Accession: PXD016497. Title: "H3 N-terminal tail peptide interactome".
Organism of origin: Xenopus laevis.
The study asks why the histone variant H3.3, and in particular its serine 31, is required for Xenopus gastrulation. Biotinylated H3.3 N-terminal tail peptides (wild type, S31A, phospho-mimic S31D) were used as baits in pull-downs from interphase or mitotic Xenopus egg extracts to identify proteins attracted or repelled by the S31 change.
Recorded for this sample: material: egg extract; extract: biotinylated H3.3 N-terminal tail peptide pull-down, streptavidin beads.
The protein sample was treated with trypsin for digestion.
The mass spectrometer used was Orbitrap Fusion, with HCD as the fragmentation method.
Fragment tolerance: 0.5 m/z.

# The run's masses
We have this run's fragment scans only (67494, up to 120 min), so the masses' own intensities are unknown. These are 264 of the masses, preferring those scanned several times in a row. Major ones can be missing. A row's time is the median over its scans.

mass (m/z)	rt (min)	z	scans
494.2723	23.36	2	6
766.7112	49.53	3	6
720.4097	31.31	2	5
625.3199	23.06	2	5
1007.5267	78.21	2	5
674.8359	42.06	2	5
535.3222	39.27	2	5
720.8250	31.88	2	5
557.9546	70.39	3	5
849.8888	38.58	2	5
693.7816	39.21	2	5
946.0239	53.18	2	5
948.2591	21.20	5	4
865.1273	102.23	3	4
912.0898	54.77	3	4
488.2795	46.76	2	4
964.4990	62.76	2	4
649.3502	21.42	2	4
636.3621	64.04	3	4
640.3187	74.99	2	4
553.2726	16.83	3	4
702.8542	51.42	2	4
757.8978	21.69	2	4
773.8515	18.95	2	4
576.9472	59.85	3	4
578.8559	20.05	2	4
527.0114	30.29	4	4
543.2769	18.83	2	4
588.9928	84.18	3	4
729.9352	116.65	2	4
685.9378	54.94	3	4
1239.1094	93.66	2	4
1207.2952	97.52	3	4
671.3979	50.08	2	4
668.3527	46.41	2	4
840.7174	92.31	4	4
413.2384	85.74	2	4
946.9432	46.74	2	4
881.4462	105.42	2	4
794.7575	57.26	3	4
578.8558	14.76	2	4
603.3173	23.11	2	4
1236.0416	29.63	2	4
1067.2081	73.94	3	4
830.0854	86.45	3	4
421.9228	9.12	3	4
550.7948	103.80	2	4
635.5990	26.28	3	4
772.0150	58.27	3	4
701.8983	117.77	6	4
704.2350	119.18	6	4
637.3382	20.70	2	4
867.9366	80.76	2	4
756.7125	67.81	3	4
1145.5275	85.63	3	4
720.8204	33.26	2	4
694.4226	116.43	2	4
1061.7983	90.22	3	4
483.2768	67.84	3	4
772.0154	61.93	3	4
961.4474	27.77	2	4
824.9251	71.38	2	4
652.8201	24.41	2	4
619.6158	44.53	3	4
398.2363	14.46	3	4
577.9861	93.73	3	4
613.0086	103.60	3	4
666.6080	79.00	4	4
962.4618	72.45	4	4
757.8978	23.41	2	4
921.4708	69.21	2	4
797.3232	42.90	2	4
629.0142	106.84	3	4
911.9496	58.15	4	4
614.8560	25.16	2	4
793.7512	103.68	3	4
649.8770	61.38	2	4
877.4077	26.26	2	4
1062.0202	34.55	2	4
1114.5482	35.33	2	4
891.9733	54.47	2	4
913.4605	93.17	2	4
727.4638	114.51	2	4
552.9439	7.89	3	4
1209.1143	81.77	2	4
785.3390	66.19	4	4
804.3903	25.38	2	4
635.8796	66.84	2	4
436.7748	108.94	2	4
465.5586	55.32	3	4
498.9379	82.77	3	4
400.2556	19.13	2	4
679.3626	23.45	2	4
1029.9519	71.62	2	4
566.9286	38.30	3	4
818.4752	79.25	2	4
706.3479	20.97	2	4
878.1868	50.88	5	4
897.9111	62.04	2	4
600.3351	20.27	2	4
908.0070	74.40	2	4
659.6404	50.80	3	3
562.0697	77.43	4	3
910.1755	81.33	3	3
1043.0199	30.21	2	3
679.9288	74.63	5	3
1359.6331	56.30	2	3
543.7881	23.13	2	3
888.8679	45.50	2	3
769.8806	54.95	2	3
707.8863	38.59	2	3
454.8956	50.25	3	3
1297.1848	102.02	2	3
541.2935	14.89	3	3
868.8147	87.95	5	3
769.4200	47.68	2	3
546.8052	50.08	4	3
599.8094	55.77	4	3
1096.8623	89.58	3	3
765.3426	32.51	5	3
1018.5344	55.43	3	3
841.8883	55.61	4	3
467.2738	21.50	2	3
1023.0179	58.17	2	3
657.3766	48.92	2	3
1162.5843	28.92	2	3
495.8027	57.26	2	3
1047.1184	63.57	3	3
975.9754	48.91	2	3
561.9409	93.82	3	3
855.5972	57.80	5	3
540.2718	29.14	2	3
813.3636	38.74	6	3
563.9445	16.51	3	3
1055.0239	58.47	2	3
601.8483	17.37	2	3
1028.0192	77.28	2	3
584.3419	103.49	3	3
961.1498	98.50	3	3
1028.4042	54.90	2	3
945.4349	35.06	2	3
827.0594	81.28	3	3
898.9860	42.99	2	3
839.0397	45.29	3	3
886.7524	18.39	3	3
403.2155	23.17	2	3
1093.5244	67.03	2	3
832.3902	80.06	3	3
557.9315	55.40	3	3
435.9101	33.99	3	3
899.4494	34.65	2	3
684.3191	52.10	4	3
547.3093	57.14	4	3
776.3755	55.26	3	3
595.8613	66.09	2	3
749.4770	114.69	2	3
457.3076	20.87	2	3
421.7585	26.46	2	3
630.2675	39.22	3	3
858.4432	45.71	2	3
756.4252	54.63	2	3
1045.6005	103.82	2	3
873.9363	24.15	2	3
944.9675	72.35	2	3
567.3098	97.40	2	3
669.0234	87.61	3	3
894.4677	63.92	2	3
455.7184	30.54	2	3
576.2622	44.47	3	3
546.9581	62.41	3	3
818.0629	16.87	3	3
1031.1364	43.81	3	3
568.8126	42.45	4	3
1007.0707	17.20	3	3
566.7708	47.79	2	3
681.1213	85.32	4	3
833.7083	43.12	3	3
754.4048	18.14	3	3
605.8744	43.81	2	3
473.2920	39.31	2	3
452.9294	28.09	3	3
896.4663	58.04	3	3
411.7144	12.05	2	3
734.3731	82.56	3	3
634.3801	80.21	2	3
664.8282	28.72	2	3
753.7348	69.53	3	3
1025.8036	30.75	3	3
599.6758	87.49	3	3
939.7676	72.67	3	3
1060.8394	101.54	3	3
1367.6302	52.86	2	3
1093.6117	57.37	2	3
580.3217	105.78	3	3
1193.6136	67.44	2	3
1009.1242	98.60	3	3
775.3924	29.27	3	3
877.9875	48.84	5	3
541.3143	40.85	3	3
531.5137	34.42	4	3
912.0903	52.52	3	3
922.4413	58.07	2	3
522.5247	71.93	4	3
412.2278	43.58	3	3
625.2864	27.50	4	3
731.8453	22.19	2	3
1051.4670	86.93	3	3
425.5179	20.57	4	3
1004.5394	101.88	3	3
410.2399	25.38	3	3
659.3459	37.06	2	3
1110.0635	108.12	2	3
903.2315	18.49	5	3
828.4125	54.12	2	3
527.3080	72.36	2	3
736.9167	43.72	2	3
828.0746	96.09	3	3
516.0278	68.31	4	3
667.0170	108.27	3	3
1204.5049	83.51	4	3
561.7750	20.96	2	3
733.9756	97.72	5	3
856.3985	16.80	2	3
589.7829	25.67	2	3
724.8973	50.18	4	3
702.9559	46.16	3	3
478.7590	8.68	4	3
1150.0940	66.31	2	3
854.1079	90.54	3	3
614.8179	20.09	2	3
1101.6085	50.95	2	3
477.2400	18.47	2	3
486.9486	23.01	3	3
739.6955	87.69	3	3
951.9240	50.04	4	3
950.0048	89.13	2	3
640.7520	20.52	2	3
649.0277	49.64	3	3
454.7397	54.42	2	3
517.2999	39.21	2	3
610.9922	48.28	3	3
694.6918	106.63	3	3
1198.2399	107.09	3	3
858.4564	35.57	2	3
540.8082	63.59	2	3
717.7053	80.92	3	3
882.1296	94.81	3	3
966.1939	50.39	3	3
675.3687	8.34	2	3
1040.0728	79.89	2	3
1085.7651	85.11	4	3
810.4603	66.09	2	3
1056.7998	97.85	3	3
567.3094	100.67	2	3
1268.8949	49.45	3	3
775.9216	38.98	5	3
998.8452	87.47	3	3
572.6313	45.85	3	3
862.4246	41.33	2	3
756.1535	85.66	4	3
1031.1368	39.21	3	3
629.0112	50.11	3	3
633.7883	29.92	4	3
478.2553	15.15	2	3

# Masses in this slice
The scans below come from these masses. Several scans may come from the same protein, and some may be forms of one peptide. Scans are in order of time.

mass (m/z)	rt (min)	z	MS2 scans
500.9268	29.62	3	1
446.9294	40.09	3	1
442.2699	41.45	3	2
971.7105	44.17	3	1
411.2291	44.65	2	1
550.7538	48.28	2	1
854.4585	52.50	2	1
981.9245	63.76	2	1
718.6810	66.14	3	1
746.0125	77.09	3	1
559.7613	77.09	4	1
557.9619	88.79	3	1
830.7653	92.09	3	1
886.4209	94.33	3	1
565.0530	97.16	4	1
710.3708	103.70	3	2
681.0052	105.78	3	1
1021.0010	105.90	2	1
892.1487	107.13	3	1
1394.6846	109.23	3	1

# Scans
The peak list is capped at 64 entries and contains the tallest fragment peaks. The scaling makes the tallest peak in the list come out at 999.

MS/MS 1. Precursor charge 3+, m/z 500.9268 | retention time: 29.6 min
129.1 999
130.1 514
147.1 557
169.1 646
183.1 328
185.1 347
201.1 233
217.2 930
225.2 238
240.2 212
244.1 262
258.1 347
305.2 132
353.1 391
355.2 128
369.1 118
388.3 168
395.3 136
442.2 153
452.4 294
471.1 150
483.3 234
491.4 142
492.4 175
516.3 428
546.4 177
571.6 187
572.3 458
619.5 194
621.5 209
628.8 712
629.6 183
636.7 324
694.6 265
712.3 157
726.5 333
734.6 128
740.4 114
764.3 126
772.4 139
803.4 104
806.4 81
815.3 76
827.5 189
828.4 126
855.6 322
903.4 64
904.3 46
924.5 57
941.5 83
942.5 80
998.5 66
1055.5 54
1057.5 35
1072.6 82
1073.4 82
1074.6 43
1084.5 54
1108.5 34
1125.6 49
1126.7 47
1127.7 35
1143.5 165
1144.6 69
Rank 1: IMLAMLDRDHTGK
Est. probability: 50%
Close rivals: IMIAMLDRDHTGK (prob. 50%)
I/L variants: identical fragment masses.
Protein: EF-hand domain-containing protein (XELAEV_18047136mg, A0A974BUG2)
Peaks accounted for, assuming the first: 129.1 [y1-H2O] | 147.1 [y1] | 217.2 [a2] | 305.2 [y3] | 442.2 [y4] | 452.4 [b12+++] | 471.1 [y8++] | 572.3 [y10++] | 628.8 [y11++] | 694.6 [y12++] | 924.5 [y8-NH3] | 941.5 [y8] | 1055.5 [y9-NH3] | 1072.6 [y9] | 1125.6 [y10-H2O] | 1143.5 [y10] | 1144.6 [y10 M+1]

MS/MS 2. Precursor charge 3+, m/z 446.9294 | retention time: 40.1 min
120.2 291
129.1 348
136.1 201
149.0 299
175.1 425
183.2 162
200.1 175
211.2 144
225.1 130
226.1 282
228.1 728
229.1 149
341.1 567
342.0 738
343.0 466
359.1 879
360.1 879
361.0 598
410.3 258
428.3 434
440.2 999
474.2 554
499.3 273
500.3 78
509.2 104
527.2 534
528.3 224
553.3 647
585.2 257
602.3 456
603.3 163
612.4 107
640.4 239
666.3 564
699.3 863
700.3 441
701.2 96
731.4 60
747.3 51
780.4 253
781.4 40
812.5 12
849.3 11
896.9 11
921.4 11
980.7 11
Rank 1: KEGLVLPQDLAR
Est. probability: 99%
Protein: Replication factor C subunit 3 (rfc3.L, Q4QQP4)
Peaks accounted for: 175.1 [y1] | 228.1 [y2-H2O] | 341.1 [y3-H2O or y6-H2O++] | 359.1 [y3] | 428.3 [b4] | 474.2 [y4] | 499.3 [a5] | 509.2 [b5-H2O] | 527.2 [b5] | 528.3 [b5 M+1] | 585.2 [y5-NH3] | 602.3 [y5] | 603.3 [y5 M+1] | 612.4 [a6] | 640.4 [b6] | 699.3 [y6] | 700.3 [y6 M+1] | 812.5 [y7]

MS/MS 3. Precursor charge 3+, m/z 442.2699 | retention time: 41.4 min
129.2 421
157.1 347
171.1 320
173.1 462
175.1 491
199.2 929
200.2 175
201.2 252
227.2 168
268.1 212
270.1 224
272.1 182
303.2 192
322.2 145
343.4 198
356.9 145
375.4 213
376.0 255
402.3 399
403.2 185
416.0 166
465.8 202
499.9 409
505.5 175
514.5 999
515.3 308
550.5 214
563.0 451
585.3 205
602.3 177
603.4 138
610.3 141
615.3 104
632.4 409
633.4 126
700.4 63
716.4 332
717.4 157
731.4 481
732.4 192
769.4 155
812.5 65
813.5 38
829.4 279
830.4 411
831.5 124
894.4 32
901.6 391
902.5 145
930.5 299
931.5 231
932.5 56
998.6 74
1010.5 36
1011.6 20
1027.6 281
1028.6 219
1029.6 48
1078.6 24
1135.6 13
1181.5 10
Rank 1: LSPPTLNSIVKR
Est. probability: 99%
Protein: EF-hand domain-containing protein (XELAEV_18047136mg, A0A974BUG2)
Peaks accounted for: 157.1 [y1-H2O] | 173.1 [a2] | 175.1 [y1] | 201.2 [b2] | 270.1 [a3] | 303.2 [y2] | 343.4 [y9+++] | 402.3 [y3] | 465.8 [y8++] | 505.5 [y9-H2O++] | 514.5 [y9++] | 563.0 [y10++] | 585.3 [y5-NH3] | 602.3 [y5] | 716.4 [y6] | 717.4 [y6 M+1] | 812.5 [y7-NH3] | 813.5 [y7-NH3 M+1] | 829.4 [y7] | 930.5 [y8] | 1010.5 [y9-NH3] | 1011.6 [y9-NH3 M+1] | 1027.6 [y9] | 1028.6 [y9 M+1]

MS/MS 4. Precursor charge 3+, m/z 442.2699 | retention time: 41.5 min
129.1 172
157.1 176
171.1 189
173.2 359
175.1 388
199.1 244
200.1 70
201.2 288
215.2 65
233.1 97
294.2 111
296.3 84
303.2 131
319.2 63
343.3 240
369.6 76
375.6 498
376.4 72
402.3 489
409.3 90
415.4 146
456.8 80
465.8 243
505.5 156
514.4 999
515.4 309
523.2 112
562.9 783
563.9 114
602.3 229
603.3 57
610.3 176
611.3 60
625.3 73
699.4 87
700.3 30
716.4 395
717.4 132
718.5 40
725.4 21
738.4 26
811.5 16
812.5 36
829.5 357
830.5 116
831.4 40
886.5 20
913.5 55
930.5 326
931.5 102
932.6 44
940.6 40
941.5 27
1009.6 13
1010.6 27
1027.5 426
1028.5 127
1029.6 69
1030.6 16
Same precursor as scan 3 and at about the same time. The peaks in common include that scan's y6, y7, y8, y8++, y9, y9++, y9+++ and y10++.
Rank 1: LSPPTLNSIVKR
Est. probability: 99%
Protein: EF-hand domain-containing protein (XELAEV_18047136mg, A0A974BUG2)
Peaks accounted for: 157.1 [y1-H2O] | 173.2 [a2] | 175.1 [y1] | 201.2 [b2] | 296.3 [b6-H2O++] | 303.2 [y2] | 343.3 [y9+++] | 375.6 [y10+++] | 402.3 [y3] | 415.4 [y7++] | 456.8 [y8-H2O++] | 465.8 [y8++] | 505.5 [y9-H2O++] | 514.4 [y9++] | 515.4 [y4] | 562.9 [y10++] | 602.3 [y5] | 603.3 [y5 M+1] | 699.4 [y6-NH3] | 700.3 [y6-NH3 M+1] | 716.4 [y6] | 717.4 [y6 M+1] | 811.5 [y7-H2O] | 812.5 [y7-NH3] | 829.5 [y7] | 830.5 [y7 M+1] | 913.5 [y8-NH3] | 930.5 [y8] | 931.5 [y8 M+1] | 1009.6 [y9-H2O] | 1010.6 [y9-NH3] | 1027.5 [y9] | 1028.5 [y9 M+1]

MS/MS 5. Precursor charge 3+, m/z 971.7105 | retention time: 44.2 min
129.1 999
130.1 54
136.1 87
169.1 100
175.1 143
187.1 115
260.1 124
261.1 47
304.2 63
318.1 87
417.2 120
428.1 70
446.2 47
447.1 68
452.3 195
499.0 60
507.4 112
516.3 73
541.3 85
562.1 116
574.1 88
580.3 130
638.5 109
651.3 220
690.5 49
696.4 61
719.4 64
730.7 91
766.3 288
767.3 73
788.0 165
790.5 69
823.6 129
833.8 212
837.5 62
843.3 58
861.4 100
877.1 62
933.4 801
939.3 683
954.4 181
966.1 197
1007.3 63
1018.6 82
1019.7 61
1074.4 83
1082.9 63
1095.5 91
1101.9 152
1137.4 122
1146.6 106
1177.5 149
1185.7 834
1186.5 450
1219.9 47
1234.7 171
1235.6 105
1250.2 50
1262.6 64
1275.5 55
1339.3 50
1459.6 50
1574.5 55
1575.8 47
Rank 1: EGMKPAYDDYADS(ph)DEDQHDAYLER
Est. probability: 95%
Protein: FACT complex subunit SSRP1 (ssrp1, Q9W602)
Peaks accounted for: 136.1 [Y immonium] | 169.1 [b2-H2O] | 175.1 [y1] | 187.1 [b2] | 304.2 [y2] | 318.1 [b3] | 417.2 [y3] | 428.1 [b4-H2O] | 446.2 [b4] | 452.3 [y7++] | 516.3 [y8++] | 574.1 [y9++] | 580.3 [y4] | 638.5 [y10++] | 651.3 [y5] | 766.3 [y6] | 767.3 [y6 M+1] | 788.0 [y13-H3PO4++] | 823.6 [y20+++ or y14-H3PO4++] | 939.3 [p-H3PO4+++] | 1007.3 [b9] | 1074.4 [b18++] | 1082.9 [b19-H3PO4++] | 1101.9 [y18-H3PO4++] | 1137.4 [y19-H3PO4++] | 1146.6 [y9] | 1185.7 [y20-H3PO4++ or y19++] | 1234.7 [y20++] | 1275.5 [y10] | 1459.6 [y12-H3PO4] | 1574.5 [y13-H3PO4]

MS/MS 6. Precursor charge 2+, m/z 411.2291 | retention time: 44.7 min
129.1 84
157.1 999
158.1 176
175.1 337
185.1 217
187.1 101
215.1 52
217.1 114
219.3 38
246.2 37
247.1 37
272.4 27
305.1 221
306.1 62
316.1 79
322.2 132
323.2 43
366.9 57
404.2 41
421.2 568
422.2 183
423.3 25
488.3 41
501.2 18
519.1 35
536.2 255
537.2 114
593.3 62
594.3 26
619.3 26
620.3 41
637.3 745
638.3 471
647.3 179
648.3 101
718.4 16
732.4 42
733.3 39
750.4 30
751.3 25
Rank 1: ALTDVFR
Est. probability: 99%
Protein: EF-hand domain-containing protein (XELAEV_18047136mg, A0A974BUG2)
Peaks accounted for: 157.1 [a2] | 175.1 [y1] | 185.1 [b2] | 305.1 [y2-NH3] | 322.2 [y2] | 404.2 [y3-NH3] | 421.2 [y3] | 422.2 [y3 M+1] | 519.1 [y4-NH3] | 536.2 [y4] | 537.2 [y4 M+1] | 620.3 [y5-NH3] | 637.3 [y5] | 647.3 [b6] | 648.3 [b6 M+1] | 732.4 [y6-H2O] | 750.4 [y6]

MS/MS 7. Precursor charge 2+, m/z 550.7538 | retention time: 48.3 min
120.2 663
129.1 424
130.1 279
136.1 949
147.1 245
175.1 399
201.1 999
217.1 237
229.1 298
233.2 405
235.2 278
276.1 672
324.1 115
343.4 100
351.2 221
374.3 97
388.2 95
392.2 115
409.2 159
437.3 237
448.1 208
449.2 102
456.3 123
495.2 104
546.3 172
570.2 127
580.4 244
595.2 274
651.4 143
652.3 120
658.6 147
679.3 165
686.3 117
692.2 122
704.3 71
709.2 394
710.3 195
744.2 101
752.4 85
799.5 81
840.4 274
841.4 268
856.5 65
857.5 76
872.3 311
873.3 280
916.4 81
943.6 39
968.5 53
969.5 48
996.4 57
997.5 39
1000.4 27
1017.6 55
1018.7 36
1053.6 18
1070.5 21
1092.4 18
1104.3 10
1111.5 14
Rank 1: DLYNFGDTR
Est. probability: 99%
Protein: Nuclear receptor coactivator 5 L homeolog isoform X1 (ncoa5.L, A0A1L8ETX0)
Peaks accounted for: 120.2 [F immonium] | 136.1 [Y immonium] | 175.1 [y1] | 201.1 [a2] | 229.1 [b2] | 276.1 [y2] | 374.3 [b3-H2O or y3-NH3] | 392.2 [b3] | 448.1 [y4] | 595.2 [y5] | 692.2 [b6-H2O or y6-NH3] | 709.2 [y6] | 872.3 [y7] | 968.5 [y8-NH3]

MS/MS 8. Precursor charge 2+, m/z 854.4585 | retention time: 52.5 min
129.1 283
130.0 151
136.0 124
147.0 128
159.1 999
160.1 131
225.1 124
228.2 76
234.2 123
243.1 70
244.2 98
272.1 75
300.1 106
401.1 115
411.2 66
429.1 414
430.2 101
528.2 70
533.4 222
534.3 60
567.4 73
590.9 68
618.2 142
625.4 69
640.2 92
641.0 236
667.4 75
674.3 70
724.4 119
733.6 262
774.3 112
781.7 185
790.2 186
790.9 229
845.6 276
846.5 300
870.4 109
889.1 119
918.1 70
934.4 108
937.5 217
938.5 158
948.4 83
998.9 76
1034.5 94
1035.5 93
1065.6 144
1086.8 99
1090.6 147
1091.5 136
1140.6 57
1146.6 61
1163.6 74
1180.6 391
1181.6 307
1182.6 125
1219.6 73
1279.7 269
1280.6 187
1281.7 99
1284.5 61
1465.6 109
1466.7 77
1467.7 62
Rank 1: (ac)-SLWVDKYRPSSLSK
Est. probability: 99%
Protein: Replication factor C subunit 3 (rfc3.L, Q4QQP4)
Peaks accounted for: 129.1 [y1-H2O] | 136.0 [Y immonium] | 147.0 [y1] | 159.1 [W immonium] | 225.1 [b2-H2O] | 234.2 [y2] | 243.1 [b2] | 401.1 [a3] | 411.2 [b3-H2O] | 429.1 [b3] | 430.2 [b3 M+1] | 528.2 [b4] | 533.4 [y9++] | 590.9 [y10++] | 618.2 [y6] | 625.4 [b5-H2O] | 724.4 [y12-H2O++] | 733.6 [y12++] | 774.3 [y7] | 790.2 [y13++] | 845.6 [p-H2O++] | 934.4 [b7] | 937.5 [y8] | 938.5 [y8 M+1] | 1065.6 [y9] | 1090.6 [b8] | 1163.6 [y10-NH3] | 1180.6 [y10] | 1181.6 [y10 M+1] | 1279.7 [y11] | 1280.6 [y11 M+1] | 1465.6 [y12] | 1466.7 [y12 M+1]

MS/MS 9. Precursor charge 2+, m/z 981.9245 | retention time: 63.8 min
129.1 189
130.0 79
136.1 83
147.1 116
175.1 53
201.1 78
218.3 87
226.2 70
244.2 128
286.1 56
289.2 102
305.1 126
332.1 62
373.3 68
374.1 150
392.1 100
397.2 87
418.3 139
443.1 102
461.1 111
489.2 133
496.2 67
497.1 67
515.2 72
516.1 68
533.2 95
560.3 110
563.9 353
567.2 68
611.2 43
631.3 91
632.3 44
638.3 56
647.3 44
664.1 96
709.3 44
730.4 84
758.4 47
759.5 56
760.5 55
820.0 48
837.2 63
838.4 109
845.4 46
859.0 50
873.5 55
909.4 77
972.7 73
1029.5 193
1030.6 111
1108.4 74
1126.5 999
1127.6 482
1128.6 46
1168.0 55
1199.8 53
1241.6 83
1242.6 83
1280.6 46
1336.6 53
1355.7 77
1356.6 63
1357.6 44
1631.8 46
Rank 1: (ac)-MMSSENDPPSDVAAAEAAK
Est. probability: 99%
Protein: Ubiquitin-like modifier-activating enzyme ATG7 (LOC108704011, A0A8J1MYJ6)
Peaks accounted for: 129.1 [y1-H2O] | 147.1 [y1] | 201.1 [y2-NH3] | 218.3 [y2] | 289.2 [y3] | 305.1 [b2] | 374.1 [b3-H2O] | 392.1 [b3] | 418.3 [y4] | 461.1 [b4-H2O] | 489.2 [y5] | 515.2 [y11++] | 560.3 [y6] | 563.9 [y12++] | 631.3 [y7] | 632.3 [y7 M+1] | 730.4 [y8] | 837.2 [b7] | 845.4 [y9] | 1029.5 [y11] | 1030.6 [y11 M+1] | 1126.5 [y12] | 1127.6 [y12 M+1] | 1241.6 [y13] | 1355.7 [y14] | 1356.6 [y14 M+1]

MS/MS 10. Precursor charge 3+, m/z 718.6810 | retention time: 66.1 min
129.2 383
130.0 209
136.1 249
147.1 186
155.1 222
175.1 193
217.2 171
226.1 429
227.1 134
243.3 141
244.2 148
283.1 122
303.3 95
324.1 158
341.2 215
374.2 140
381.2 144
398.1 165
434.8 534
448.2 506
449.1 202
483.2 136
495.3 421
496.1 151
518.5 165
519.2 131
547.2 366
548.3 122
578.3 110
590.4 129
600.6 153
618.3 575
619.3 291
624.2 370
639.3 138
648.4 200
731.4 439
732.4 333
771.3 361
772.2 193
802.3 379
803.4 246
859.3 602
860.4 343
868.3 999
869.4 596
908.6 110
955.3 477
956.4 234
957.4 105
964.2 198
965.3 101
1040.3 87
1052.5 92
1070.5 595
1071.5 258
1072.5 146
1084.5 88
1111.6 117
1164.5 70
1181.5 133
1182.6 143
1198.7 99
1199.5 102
Rank 1: YFHVAIAGPQDSPFEGGSFK
Est. probability: 99%
Protein: UBC core domain-containing protein (XELAEV_18021232mg, A0A974DBC4)
Peaks accounted for: 136.1 [Y immonium] | 147.1 [y1] | 283.1 [a2] | 381.2 [y3] | 434.8 [y8++] | 448.2 [b3] | 449.1 [b3 M+1] | 495.3 [y5] | 496.1 [y5 M+1] | 547.2 [b4] | 548.3 [b4 M+1] | 618.3 [b5] | 619.3 [b5 M+1] | 624.2 [y6] | 639.3 [y12-H2O++] | 648.4 [y12++] | 731.4 [b6] | 771.3 [y7] | 772.2 [y7 M+1] | 802.3 [b7] | 803.4 [b7 M+1] | 859.3 [b8] | 860.4 [b8 M+1] | 868.3 [y8] | 869.4 [y8 M+1] | 955.3 [y9] | 1070.5 [y10] | 1071.5 [y10 M+1] | 1084.5 [b10] | 1181.5 [b11-H2O or y11-NH3] | 1199.5 [b11]

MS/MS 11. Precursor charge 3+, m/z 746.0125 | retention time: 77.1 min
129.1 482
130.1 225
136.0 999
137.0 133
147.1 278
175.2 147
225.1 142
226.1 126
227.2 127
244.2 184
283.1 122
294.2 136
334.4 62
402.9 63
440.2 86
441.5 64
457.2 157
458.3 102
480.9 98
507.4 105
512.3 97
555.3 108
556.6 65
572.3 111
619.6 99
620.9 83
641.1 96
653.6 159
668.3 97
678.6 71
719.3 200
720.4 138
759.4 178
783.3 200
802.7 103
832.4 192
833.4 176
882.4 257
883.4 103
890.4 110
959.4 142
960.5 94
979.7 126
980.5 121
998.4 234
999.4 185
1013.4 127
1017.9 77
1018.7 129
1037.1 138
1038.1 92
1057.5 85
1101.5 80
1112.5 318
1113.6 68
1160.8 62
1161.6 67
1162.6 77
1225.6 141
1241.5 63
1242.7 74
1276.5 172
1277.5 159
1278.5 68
Rank 1: YDGFRETEYDKLFDYFK
Est. probability: 99%
Protein: FACT complex subunit SSRP1 (ssrp1, Q9W602)
Peaks accounted for: 129.1 [y1-H2O] | 136.0 [Y immonium] | 147.1 [y1] | 294.2 [y2] | 440.2 [y3-NH3] | 457.2 [y3] | 480.9 [y7++] | 572.3 [y4] | 619.6 [y9++] | 653.6 [y15+++] | 719.3 [y5] | 759.4 [b12++] | 832.4 [y6] | 890.4 [b14++] | 960.5 [y7] | 979.7 [y15++] | 998.4 [b8] | 999.4 [b8 M+1] | 1037.1 [y16++] | 1057.5 [y8-H2O] | 1161.6 [b9] | 1276.5 [b10] | 1277.5 [b10 M+1]

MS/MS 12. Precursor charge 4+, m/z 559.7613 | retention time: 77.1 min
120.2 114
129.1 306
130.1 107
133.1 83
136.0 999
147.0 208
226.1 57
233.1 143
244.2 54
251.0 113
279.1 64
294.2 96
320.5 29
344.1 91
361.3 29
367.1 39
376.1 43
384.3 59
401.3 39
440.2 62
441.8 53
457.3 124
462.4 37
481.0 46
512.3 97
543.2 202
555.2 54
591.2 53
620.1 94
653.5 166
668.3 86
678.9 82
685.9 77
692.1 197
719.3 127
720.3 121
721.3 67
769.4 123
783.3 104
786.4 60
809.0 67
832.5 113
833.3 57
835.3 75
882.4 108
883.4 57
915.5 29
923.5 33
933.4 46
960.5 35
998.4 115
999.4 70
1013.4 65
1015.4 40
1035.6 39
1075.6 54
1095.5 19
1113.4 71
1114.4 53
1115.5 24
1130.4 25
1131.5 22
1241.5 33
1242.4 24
Same neutral mass as scan 11, in a different charge state and at about the same time. Recurring here: that scan's y1, y2, y3, y5, y6, y7, y9++ and y15+++.
Rank 1: YDGFRETEYDKLFDYFK
Est. probability: 99%
Protein: FACT complex subunit SSRP1 (ssrp1, Q9W602)
Peaks accounted for: 120.2 [F immonium] | 129.1 [y1-H2O] | 136.0 [Y immonium] | 147.0 [y1] | 251.0 [a2] | 279.1 [b2] | 294.2 [y2] | 440.2 [y3-NH3] | 457.3 [y3] | 620.1 [y9++] | 653.5 [y15+++] | 719.3 [y5] | 832.5 [y6] | 833.3 [y6 M+1] | 960.5 [y7] | 998.4 [b8] | 999.4 [b8 M+1] | 1075.6 [y8]

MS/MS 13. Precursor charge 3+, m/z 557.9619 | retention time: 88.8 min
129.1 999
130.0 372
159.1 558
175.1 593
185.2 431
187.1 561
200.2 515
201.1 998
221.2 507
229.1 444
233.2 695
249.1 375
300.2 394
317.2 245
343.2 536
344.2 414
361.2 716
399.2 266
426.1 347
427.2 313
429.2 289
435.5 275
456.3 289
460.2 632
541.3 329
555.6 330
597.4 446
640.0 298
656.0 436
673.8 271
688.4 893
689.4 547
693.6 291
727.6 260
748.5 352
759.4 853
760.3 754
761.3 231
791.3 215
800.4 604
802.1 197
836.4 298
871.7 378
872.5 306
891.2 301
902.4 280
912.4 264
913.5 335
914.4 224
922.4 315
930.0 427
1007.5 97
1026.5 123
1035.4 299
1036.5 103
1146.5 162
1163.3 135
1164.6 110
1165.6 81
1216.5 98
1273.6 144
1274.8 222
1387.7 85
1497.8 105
Rank 1: VENISAADIAEVVWR
Est. probability: 99%
Protein: FACT complex subunit SSRP1 (ssrp1, Q9W602)
Peaks accounted for: 159.1 [W immonium] | 175.1 [y1] | 201.1 [a2] | 229.1 [b2] | 343.2 [b3 or b7++] | 361.2 [y2] | 456.3 [b4] | 460.2 [y3] | 541.3 [y4-H2O] | 688.4 [y5] | 759.4 [y6] | 800.4 [b8] | 913.5 [b9] | 914.4 [b9 M+1] | 1216.5 [y11] | 1497.8 [b14]

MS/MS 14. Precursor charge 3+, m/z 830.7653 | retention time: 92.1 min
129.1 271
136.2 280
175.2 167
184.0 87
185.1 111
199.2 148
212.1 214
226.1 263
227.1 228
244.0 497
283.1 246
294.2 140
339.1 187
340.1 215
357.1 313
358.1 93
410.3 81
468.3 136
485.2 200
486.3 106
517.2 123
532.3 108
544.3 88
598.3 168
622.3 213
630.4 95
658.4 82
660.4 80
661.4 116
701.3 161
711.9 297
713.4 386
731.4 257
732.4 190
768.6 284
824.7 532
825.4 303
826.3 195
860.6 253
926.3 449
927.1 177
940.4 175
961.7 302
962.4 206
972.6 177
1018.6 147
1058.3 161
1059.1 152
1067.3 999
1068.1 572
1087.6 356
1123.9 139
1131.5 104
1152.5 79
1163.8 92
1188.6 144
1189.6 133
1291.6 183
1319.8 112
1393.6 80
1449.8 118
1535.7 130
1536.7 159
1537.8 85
Rank 1: QDLPNAMAISEMTDKLTLQTLR isolated at M+1
Est. probability: 99%
Protein: ADP-ribosylation factor 4 (arf4, P51644)
Peaks accounted for: 175.2 [y1] | 226.1 [b2-H2O] | 244.0 [b2] | 339.1 [b3-H2O] | 340.1 [b3-NH3] | 357.1 [b3] | 358.1 [b3 M+1] | 517.2 [y4] | 544.3 [y9++ or y14-H2O+++] | 622.3 [b6-NH3] | 630.4 [y5] | 660.4 [y11++] | 711.9 [y19+++] | 713.4 [y6-H2O] | 731.4 [y6] | 768.6 [y13++] | 825.4 [y14++] | 860.6 [y15++] | 926.3 [y16++] | 961.7 [y17++] | 972.6 [y8] | 1018.6 [y18++] | 1067.3 [y19++] | 1087.6 [y9] | 1123.9 [y20++] | 1152.5 [b11-H2O] | 1188.6 [y10] | 1189.6 [y10 M+1] | 1319.8 [y11] | 1535.7 [y13]

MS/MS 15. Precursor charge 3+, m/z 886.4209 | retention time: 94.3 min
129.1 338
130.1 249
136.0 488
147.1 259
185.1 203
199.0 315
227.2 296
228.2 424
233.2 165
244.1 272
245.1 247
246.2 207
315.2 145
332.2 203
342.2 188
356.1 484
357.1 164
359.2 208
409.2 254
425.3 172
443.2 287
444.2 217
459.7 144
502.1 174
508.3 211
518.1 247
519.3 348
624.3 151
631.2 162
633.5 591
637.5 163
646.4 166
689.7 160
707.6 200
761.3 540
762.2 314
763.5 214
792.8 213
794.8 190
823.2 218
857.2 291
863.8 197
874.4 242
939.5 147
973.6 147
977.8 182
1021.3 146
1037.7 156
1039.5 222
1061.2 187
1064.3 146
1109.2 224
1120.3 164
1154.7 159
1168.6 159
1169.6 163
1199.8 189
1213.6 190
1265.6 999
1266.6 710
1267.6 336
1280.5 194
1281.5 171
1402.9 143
Rank 1: VQQYPFSADQDLPETDWEVYVK
Est. probability: 99%
Protein: Replication factor C subunit 3 (rfc3.L, Q4QQP4)
Peaks accounted for: 129.1 [y1-H2O] | 136.0 [Y immonium] | 147.1 [y1] | 228.2 [b2 or y2-H2O] | 246.2 [y2] | 356.1 [b3] | 357.1 [b3 M+1] | 409.2 [y3] | 502.1 [b4-NH3] | 508.3 [y4] | 519.3 [b4] | 631.2 [b11-H2O++] | 633.5 [y10++] | 689.7 [y11++] | 1039.5 [y8] | 1061.2 [y18-H2O++] | 1168.6 [y9] | 1265.6 [y10] | 1266.6 [y10 M+1]

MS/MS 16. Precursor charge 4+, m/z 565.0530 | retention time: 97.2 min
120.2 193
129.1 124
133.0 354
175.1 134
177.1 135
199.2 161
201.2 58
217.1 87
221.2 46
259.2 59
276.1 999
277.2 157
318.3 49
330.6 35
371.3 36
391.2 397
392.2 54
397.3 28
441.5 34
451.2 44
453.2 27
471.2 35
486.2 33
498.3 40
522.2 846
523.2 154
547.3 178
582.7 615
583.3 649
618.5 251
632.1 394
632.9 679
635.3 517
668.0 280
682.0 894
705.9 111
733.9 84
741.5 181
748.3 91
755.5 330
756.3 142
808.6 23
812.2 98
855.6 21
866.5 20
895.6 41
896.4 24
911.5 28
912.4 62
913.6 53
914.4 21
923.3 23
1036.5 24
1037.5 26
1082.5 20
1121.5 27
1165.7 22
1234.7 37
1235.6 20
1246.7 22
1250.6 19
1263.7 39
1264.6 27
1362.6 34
Rank 1: KLEDLIAEHDVVFLLMDTR
Est. probability: 99%
Protein: Ubiquitin-like modifier-activating enzyme ATG7 (LOC108704011, A0A8J1MYJ6)
Peaks accounted for: 120.2 [F immonium] | 175.1 [y1] | 177.1 [b3-H2O++] | 259.2 [y2-NH3] | 276.1 [y2] | 318.3 [y5++] | 371.3 [b3] | 391.2 [y3] | 486.2 [b4] | 522.2 [y4] | 523.2 [y4 M+1] | 547.3 [y9++] | 582.7 [b10++] | 632.1 [b11++] | 635.3 [y5] | 682.0 [b12++] | 748.3 [y6] | 755.5 [b13++] | 812.2 [b14++] | 912.4 [b8] | 1263.7 [b11] | 1264.6 [b11 M+1] | 1362.6 [b12]

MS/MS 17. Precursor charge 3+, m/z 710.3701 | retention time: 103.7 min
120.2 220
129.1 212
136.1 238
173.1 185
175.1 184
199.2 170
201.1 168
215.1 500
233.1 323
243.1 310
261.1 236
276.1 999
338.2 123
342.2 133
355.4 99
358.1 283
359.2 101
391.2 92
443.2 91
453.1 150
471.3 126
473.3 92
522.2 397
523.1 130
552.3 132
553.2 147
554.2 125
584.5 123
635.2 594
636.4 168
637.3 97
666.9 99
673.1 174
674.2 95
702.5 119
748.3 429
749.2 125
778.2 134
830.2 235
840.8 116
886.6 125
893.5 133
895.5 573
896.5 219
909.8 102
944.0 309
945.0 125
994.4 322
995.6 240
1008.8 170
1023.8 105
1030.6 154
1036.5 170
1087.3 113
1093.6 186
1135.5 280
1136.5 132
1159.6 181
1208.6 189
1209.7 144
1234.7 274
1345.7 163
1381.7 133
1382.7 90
Relative to scan 16, this peptide measures about 128.09 Da lighter. Recurring here: that scan's y1, y2, y3, y4, y5 and y6. Shifted by that mass: scan 16's b3 to 243.1 (b2 here), b4 to 358.1 (b3 here), b11 to 1135.5 (b10 here), b12 to 1234.7 (b11 here).
Rank 1: LEDLIAEHDVVFLLMDTR
Est. probability: 99%
Protein: Ubiquitin-like modifier-activating enzyme ATG7 (LOC108704011, A0A8J1MYJ6)
Peaks accounted for: 175.1 [y1] | 215.1 [a2] | 243.1 [b2] | 276.1 [y2] | 358.1 [b3] | 391.2 [y3] | 443.2 [a4 or y11-H2O+++] | 453.1 [b4-H2O] | 471.3 [b4] | 522.2 [y4] | 523.1 [y4 M+1] | 635.2 [y5] | 636.4 [y5 M+1] | 748.3 [y6] | 749.2 [y6 M+1] | 830.2 [y14++] | 886.6 [y15++] | 895.5 [y7] | 896.5 [y7 M+1] | 944.0 [y16++] | 994.4 [y8] | 1008.8 [y17++] | 1036.5 [b9] | 1093.6 [y9] | 1135.5 [b10] | 1136.5 [b10 M+1] | 1208.6 [y10] | 1209.7 [y10 M+1] | 1234.7 [b11] | 1345.7 [y11] | 1381.7 [b12] | 1382.7 [b12 M+1]

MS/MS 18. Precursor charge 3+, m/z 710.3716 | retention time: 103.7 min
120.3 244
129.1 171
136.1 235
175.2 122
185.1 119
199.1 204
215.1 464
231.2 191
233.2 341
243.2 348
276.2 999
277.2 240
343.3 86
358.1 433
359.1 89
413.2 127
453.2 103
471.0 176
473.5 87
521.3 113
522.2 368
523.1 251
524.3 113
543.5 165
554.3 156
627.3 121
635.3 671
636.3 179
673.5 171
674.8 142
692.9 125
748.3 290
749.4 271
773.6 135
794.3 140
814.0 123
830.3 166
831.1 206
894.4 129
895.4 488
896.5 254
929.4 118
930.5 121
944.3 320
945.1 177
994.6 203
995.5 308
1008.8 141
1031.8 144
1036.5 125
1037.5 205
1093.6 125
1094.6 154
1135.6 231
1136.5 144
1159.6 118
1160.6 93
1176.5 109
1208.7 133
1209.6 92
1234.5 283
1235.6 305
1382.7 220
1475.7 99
Same precursor as scan 17 and at about the same time. The peaks in common include scan 17's y6, y7, y8, y9, y10, y14++, y16++ and y17++.
Rank 1: LEDLIAEHDVVFLLMDTR
Est. probability: 99%
Protein: Ubiquitin-like modifier-activating enzyme ATG7 (LOC108704011, A0A8J1MYJ6)
Peaks accounted for: 175.2 [y1] | 215.1 [a2] | 243.2 [b2] | 276.2 [y2] | 358.1 [b3] | 359.1 [b3 M+1] | 453.2 [b4-H2O] | 522.2 [y4] | 635.3 [y5] | 636.3 [y5 M+1] | 673.5 [y11++] | 748.3 [y6] | 773.6 [y13++] | 830.3 [y14++] | 895.4 [y7] | 896.5 [y7 M+1] | 944.3 [y16++] | 994.6 [y8] | 1008.8 [y17++] | 1036.5 [b9] | 1093.6 [y9] | 1135.6 [b10] | 1136.5 [b10 M+1] | 1208.7 [y10] | 1209.6 [y10 M+1] | 1234.5 [b11]

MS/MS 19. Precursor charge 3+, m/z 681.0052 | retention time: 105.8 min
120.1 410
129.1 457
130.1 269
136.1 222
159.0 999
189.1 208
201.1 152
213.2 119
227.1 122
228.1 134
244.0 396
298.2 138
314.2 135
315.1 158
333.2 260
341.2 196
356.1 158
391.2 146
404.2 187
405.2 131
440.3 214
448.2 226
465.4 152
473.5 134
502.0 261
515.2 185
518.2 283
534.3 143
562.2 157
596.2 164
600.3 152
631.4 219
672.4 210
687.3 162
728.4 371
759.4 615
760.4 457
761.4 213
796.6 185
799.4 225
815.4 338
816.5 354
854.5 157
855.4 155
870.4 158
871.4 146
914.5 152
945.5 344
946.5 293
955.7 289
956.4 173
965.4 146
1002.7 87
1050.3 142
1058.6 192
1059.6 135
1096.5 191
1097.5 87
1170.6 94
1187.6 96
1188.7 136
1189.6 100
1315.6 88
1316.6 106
Rank 1: MGFNEFKELWGALNAWK
Est. probability: 99%
Protein: EF-hand domain-containing protein (XELAEV_18047136mg, A0A974BUG2)
Peaks accounted for: 120.1 [F immonium] | 129.1 [y1-H2O] | 159.0 [W immonium] | 189.1 [b2] | 333.2 [y2] | 404.2 [y3] | 473.5 [y8++] | 518.2 [y4] | 562.2 [b5-NH3] | 631.4 [y5] | 759.4 [y7] | 796.6 [y13++] | 854.5 [b7] | 945.5 [y8] | 955.7 [y16++] | 1058.6 [y9] | 1059.6 [y9 M+1] | 1096.5 [b9] | 1097.5 [b9 M+1] | 1170.6 [y10-NH3] | 1187.6 [y10] | 1315.6 [y11]

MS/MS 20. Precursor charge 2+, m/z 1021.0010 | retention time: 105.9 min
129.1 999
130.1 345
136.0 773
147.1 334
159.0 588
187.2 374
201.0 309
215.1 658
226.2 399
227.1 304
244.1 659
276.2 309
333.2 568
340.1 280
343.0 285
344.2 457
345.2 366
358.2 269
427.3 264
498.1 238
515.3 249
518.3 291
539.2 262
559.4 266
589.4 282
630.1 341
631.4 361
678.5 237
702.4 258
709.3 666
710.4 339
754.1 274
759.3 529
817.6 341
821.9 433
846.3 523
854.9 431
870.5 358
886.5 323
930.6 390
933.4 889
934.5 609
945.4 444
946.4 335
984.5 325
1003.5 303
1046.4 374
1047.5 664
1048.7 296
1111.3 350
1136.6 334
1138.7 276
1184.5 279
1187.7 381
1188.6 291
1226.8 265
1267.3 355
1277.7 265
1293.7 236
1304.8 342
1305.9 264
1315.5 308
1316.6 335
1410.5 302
Same neutral mass as scan 19, at another charge and at about the same time. The peaks in common include that scan's y2, y4, y5, y7, y8, y10 and y11.
Rank 1: MGFNEFKELWGALNAWK
Est. probability: 99%
Protein: EF-hand domain-containing protein (XELAEV_18047136mg, A0A974BUG2)
Peaks accounted for: 129.1 [y1-H2O] | 147.1 [y1] | 159.0 [W immonium] | 333.2 [y2] | 518.3 [y4] | 631.4 [y5] | 702.4 [y6] | 709.3 [b6-NH3] | 710.4 [b6-NH3 M+1] | 759.3 [y7] | 945.4 [y8] | 946.4 [y8 M+1] | 1187.7 [y10] | 1188.6 [y10 M+1] | 1315.5 [y11] | 1410.5 [b12]

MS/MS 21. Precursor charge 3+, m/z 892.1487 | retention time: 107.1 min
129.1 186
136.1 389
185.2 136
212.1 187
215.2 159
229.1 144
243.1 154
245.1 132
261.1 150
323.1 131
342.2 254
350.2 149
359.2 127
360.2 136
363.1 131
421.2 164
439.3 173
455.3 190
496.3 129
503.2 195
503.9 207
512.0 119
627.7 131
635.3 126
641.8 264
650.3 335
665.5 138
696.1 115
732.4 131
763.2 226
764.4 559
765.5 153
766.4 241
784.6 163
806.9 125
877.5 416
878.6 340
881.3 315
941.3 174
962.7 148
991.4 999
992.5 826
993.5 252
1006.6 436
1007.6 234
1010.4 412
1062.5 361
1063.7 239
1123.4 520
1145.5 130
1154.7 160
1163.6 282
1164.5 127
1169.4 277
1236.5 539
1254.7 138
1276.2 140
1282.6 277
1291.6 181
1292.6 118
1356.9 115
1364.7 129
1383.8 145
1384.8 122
Rank 1: ANRLPLVIEFTEQTAPMIFGGEIK
Est. probability: 99%
Protein: Protein disulfide-isomerase (p4hb.S, Q7SY98)
Peaks accounted for: 129.1 [y1-H2O] | 243.1 [y2-NH3] | 342.2 [b3] | 439.3 [b8++] | 455.3 [b4] | 496.3 [y9++] | 503.2 [y5] | 503.9 [b9++] | 650.3 [y6] | 764.4 [b7] | 765.5 [b7 M+1] | 806.9 [b14++] | 877.5 [b8] | 991.4 [y9] | 1006.6 [b9] | 1007.6 [b9 M+1] | 1062.5 [y10] | 1163.6 [y11] | 1164.5 [y11 M+1] | 1254.7 [b11] | 1291.6 [y12] | 1292.6 [y12 M+1] | 1383.8 [b12] | 1384.8 [b12 M+1]

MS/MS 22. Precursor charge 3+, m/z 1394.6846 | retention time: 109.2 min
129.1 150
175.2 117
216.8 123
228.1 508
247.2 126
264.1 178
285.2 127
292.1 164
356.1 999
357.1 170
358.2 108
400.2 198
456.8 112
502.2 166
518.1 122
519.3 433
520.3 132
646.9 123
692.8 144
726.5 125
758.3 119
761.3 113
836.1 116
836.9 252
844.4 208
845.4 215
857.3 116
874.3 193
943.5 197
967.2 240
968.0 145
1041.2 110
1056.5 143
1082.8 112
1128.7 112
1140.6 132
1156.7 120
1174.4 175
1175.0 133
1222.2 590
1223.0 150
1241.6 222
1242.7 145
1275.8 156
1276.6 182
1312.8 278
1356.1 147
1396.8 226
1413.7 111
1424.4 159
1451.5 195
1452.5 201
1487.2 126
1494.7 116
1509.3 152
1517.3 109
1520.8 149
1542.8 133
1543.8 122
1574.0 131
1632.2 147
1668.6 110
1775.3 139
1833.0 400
Rank 1: VQQYPFSADQDLPETDWEVYVKETANAIVSQQTPQR isolated at M+1
Est. probability: 85%
Protein: Replication factor C subunit 3 (rfc3.L, Q4QQP4)
Peaks accounted for: 175.2 [y1] | 228.1 [b2] | 285.2 [y2-H2O] | 356.1 [b3] | 357.1 [b3 M+1] | 400.2 [y3] | 502.2 [b4-NH3] | 519.3 [b4] | 520.3 [b4 M+1] | 836.1 [y15++] | 844.4 [y7] | 943.5 [y8] | 967.2 [y17++] | 1056.5 [y9] | 1140.6 [y30+++] | 1174.4 [y20++] | 1241.6 [y11] | 1242.7 [y11 M+1] | 1413.7 [y13] | 1451.5 [y25++] | 1509.3 [y26++] | 1542.8 [y14] | 1543.8 [y14 M+1]

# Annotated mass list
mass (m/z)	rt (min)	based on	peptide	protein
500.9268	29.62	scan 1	IMLAMLDRDHTGK (I or L uncertain)	EF-hand domain-containing protein (A0A974BUG2)
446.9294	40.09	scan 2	KEGLVLPQDLAR	rfc3.L
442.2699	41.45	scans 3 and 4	LSPPTLNSIVKR	EF-hand domain-containing protein (A0A974BUG2)
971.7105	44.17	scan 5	EGMKPAYDDYADS(ph)DEDQHDAYLER	ssrp1
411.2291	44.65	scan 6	ALTDVFR	EF-hand domain-containing protein (A0A974BUG2)
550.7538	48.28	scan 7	DLYNFGDTR	ncoa5.L
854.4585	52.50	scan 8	(ac)-SLWVDKYRPSSLSK	rfc3.L
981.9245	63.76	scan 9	(ac)-MMSSENDPPSDVAAAEAAK	Ubiquitin-like modifier-activating enzyme ATG7 (A0A8J1MYJ6)
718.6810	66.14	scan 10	YFHVAIAGPQDSPFEGGSFK	UBC core domain-containing protein (A0A974DBC4)
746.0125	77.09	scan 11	YDGFRETEYDKLFDYFK	ssrp1
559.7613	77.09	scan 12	YDGFRETEYDKLFDYFK	ssrp1
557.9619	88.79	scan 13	VENISAADIAEVVWR	ssrp1
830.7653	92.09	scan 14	QDLPNAMAISEMTDKLTLQTLR isolated at M+1	arf4
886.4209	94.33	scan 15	VQQYPFSADQDLPETDWEVYVK	rfc3.L
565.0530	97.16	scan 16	KLEDLIAEHDVVFLLMDTR	Ubiquitin-like modifier-activating enzyme ATG7 (A0A8J1MYJ6)
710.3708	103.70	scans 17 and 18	LEDLIAEHDVVFLLMDTR	Ubiquitin-like modifier-activating enzyme ATG7 (A0A8J1MYJ6)
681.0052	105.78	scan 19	MGFNEFKELWGALNAWK	EF-hand domain-containing protein (A0A974BUG2)
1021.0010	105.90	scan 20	MGFNEFKELWGALNAWK	EF-hand domain-containing protein (A0A974BUG2)
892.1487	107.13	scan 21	ANRLPLVIEFTEQTAPMIFGGEIK	p4hb.S
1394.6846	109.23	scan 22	VQQYPFSADQDLPETDWEVYVKETANAIVSQQTPQR isolated at M+1	rfc3.L

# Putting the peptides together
- Scans 1, 3, 4, 6, 19 and 20: 4 peptides of EF-hand domain-containing protein (XELAEV_18047136mg, A0A974BUG2). These scans cover residues 126-155, 185-196 and 217-223 of its 247 residues.
- Scans 2, 8, 15 and 22: 4 peptides of Replication factor C subunit 3 (rfc3.L, Q4QQP4). These scans cover residues 2-15, 202-213 and 235-270 of its 356 residues.
- Scans 5, 11, 12 and 13: 3 peptides of FACT complex subunit SSRP1 (ssrp1, Q9W602). These scans cover residues 40-54, 74-90 and 432-455 of its 693 residues.
- Scans 9, 16, 17 and 18: 3 peptides of Ubiquitin-like modifier-activating enzyme ATG7 (LOC108704011, A0A8J1MYJ6). These scans cover residues 1-19 and 466-484 of its 705 residues.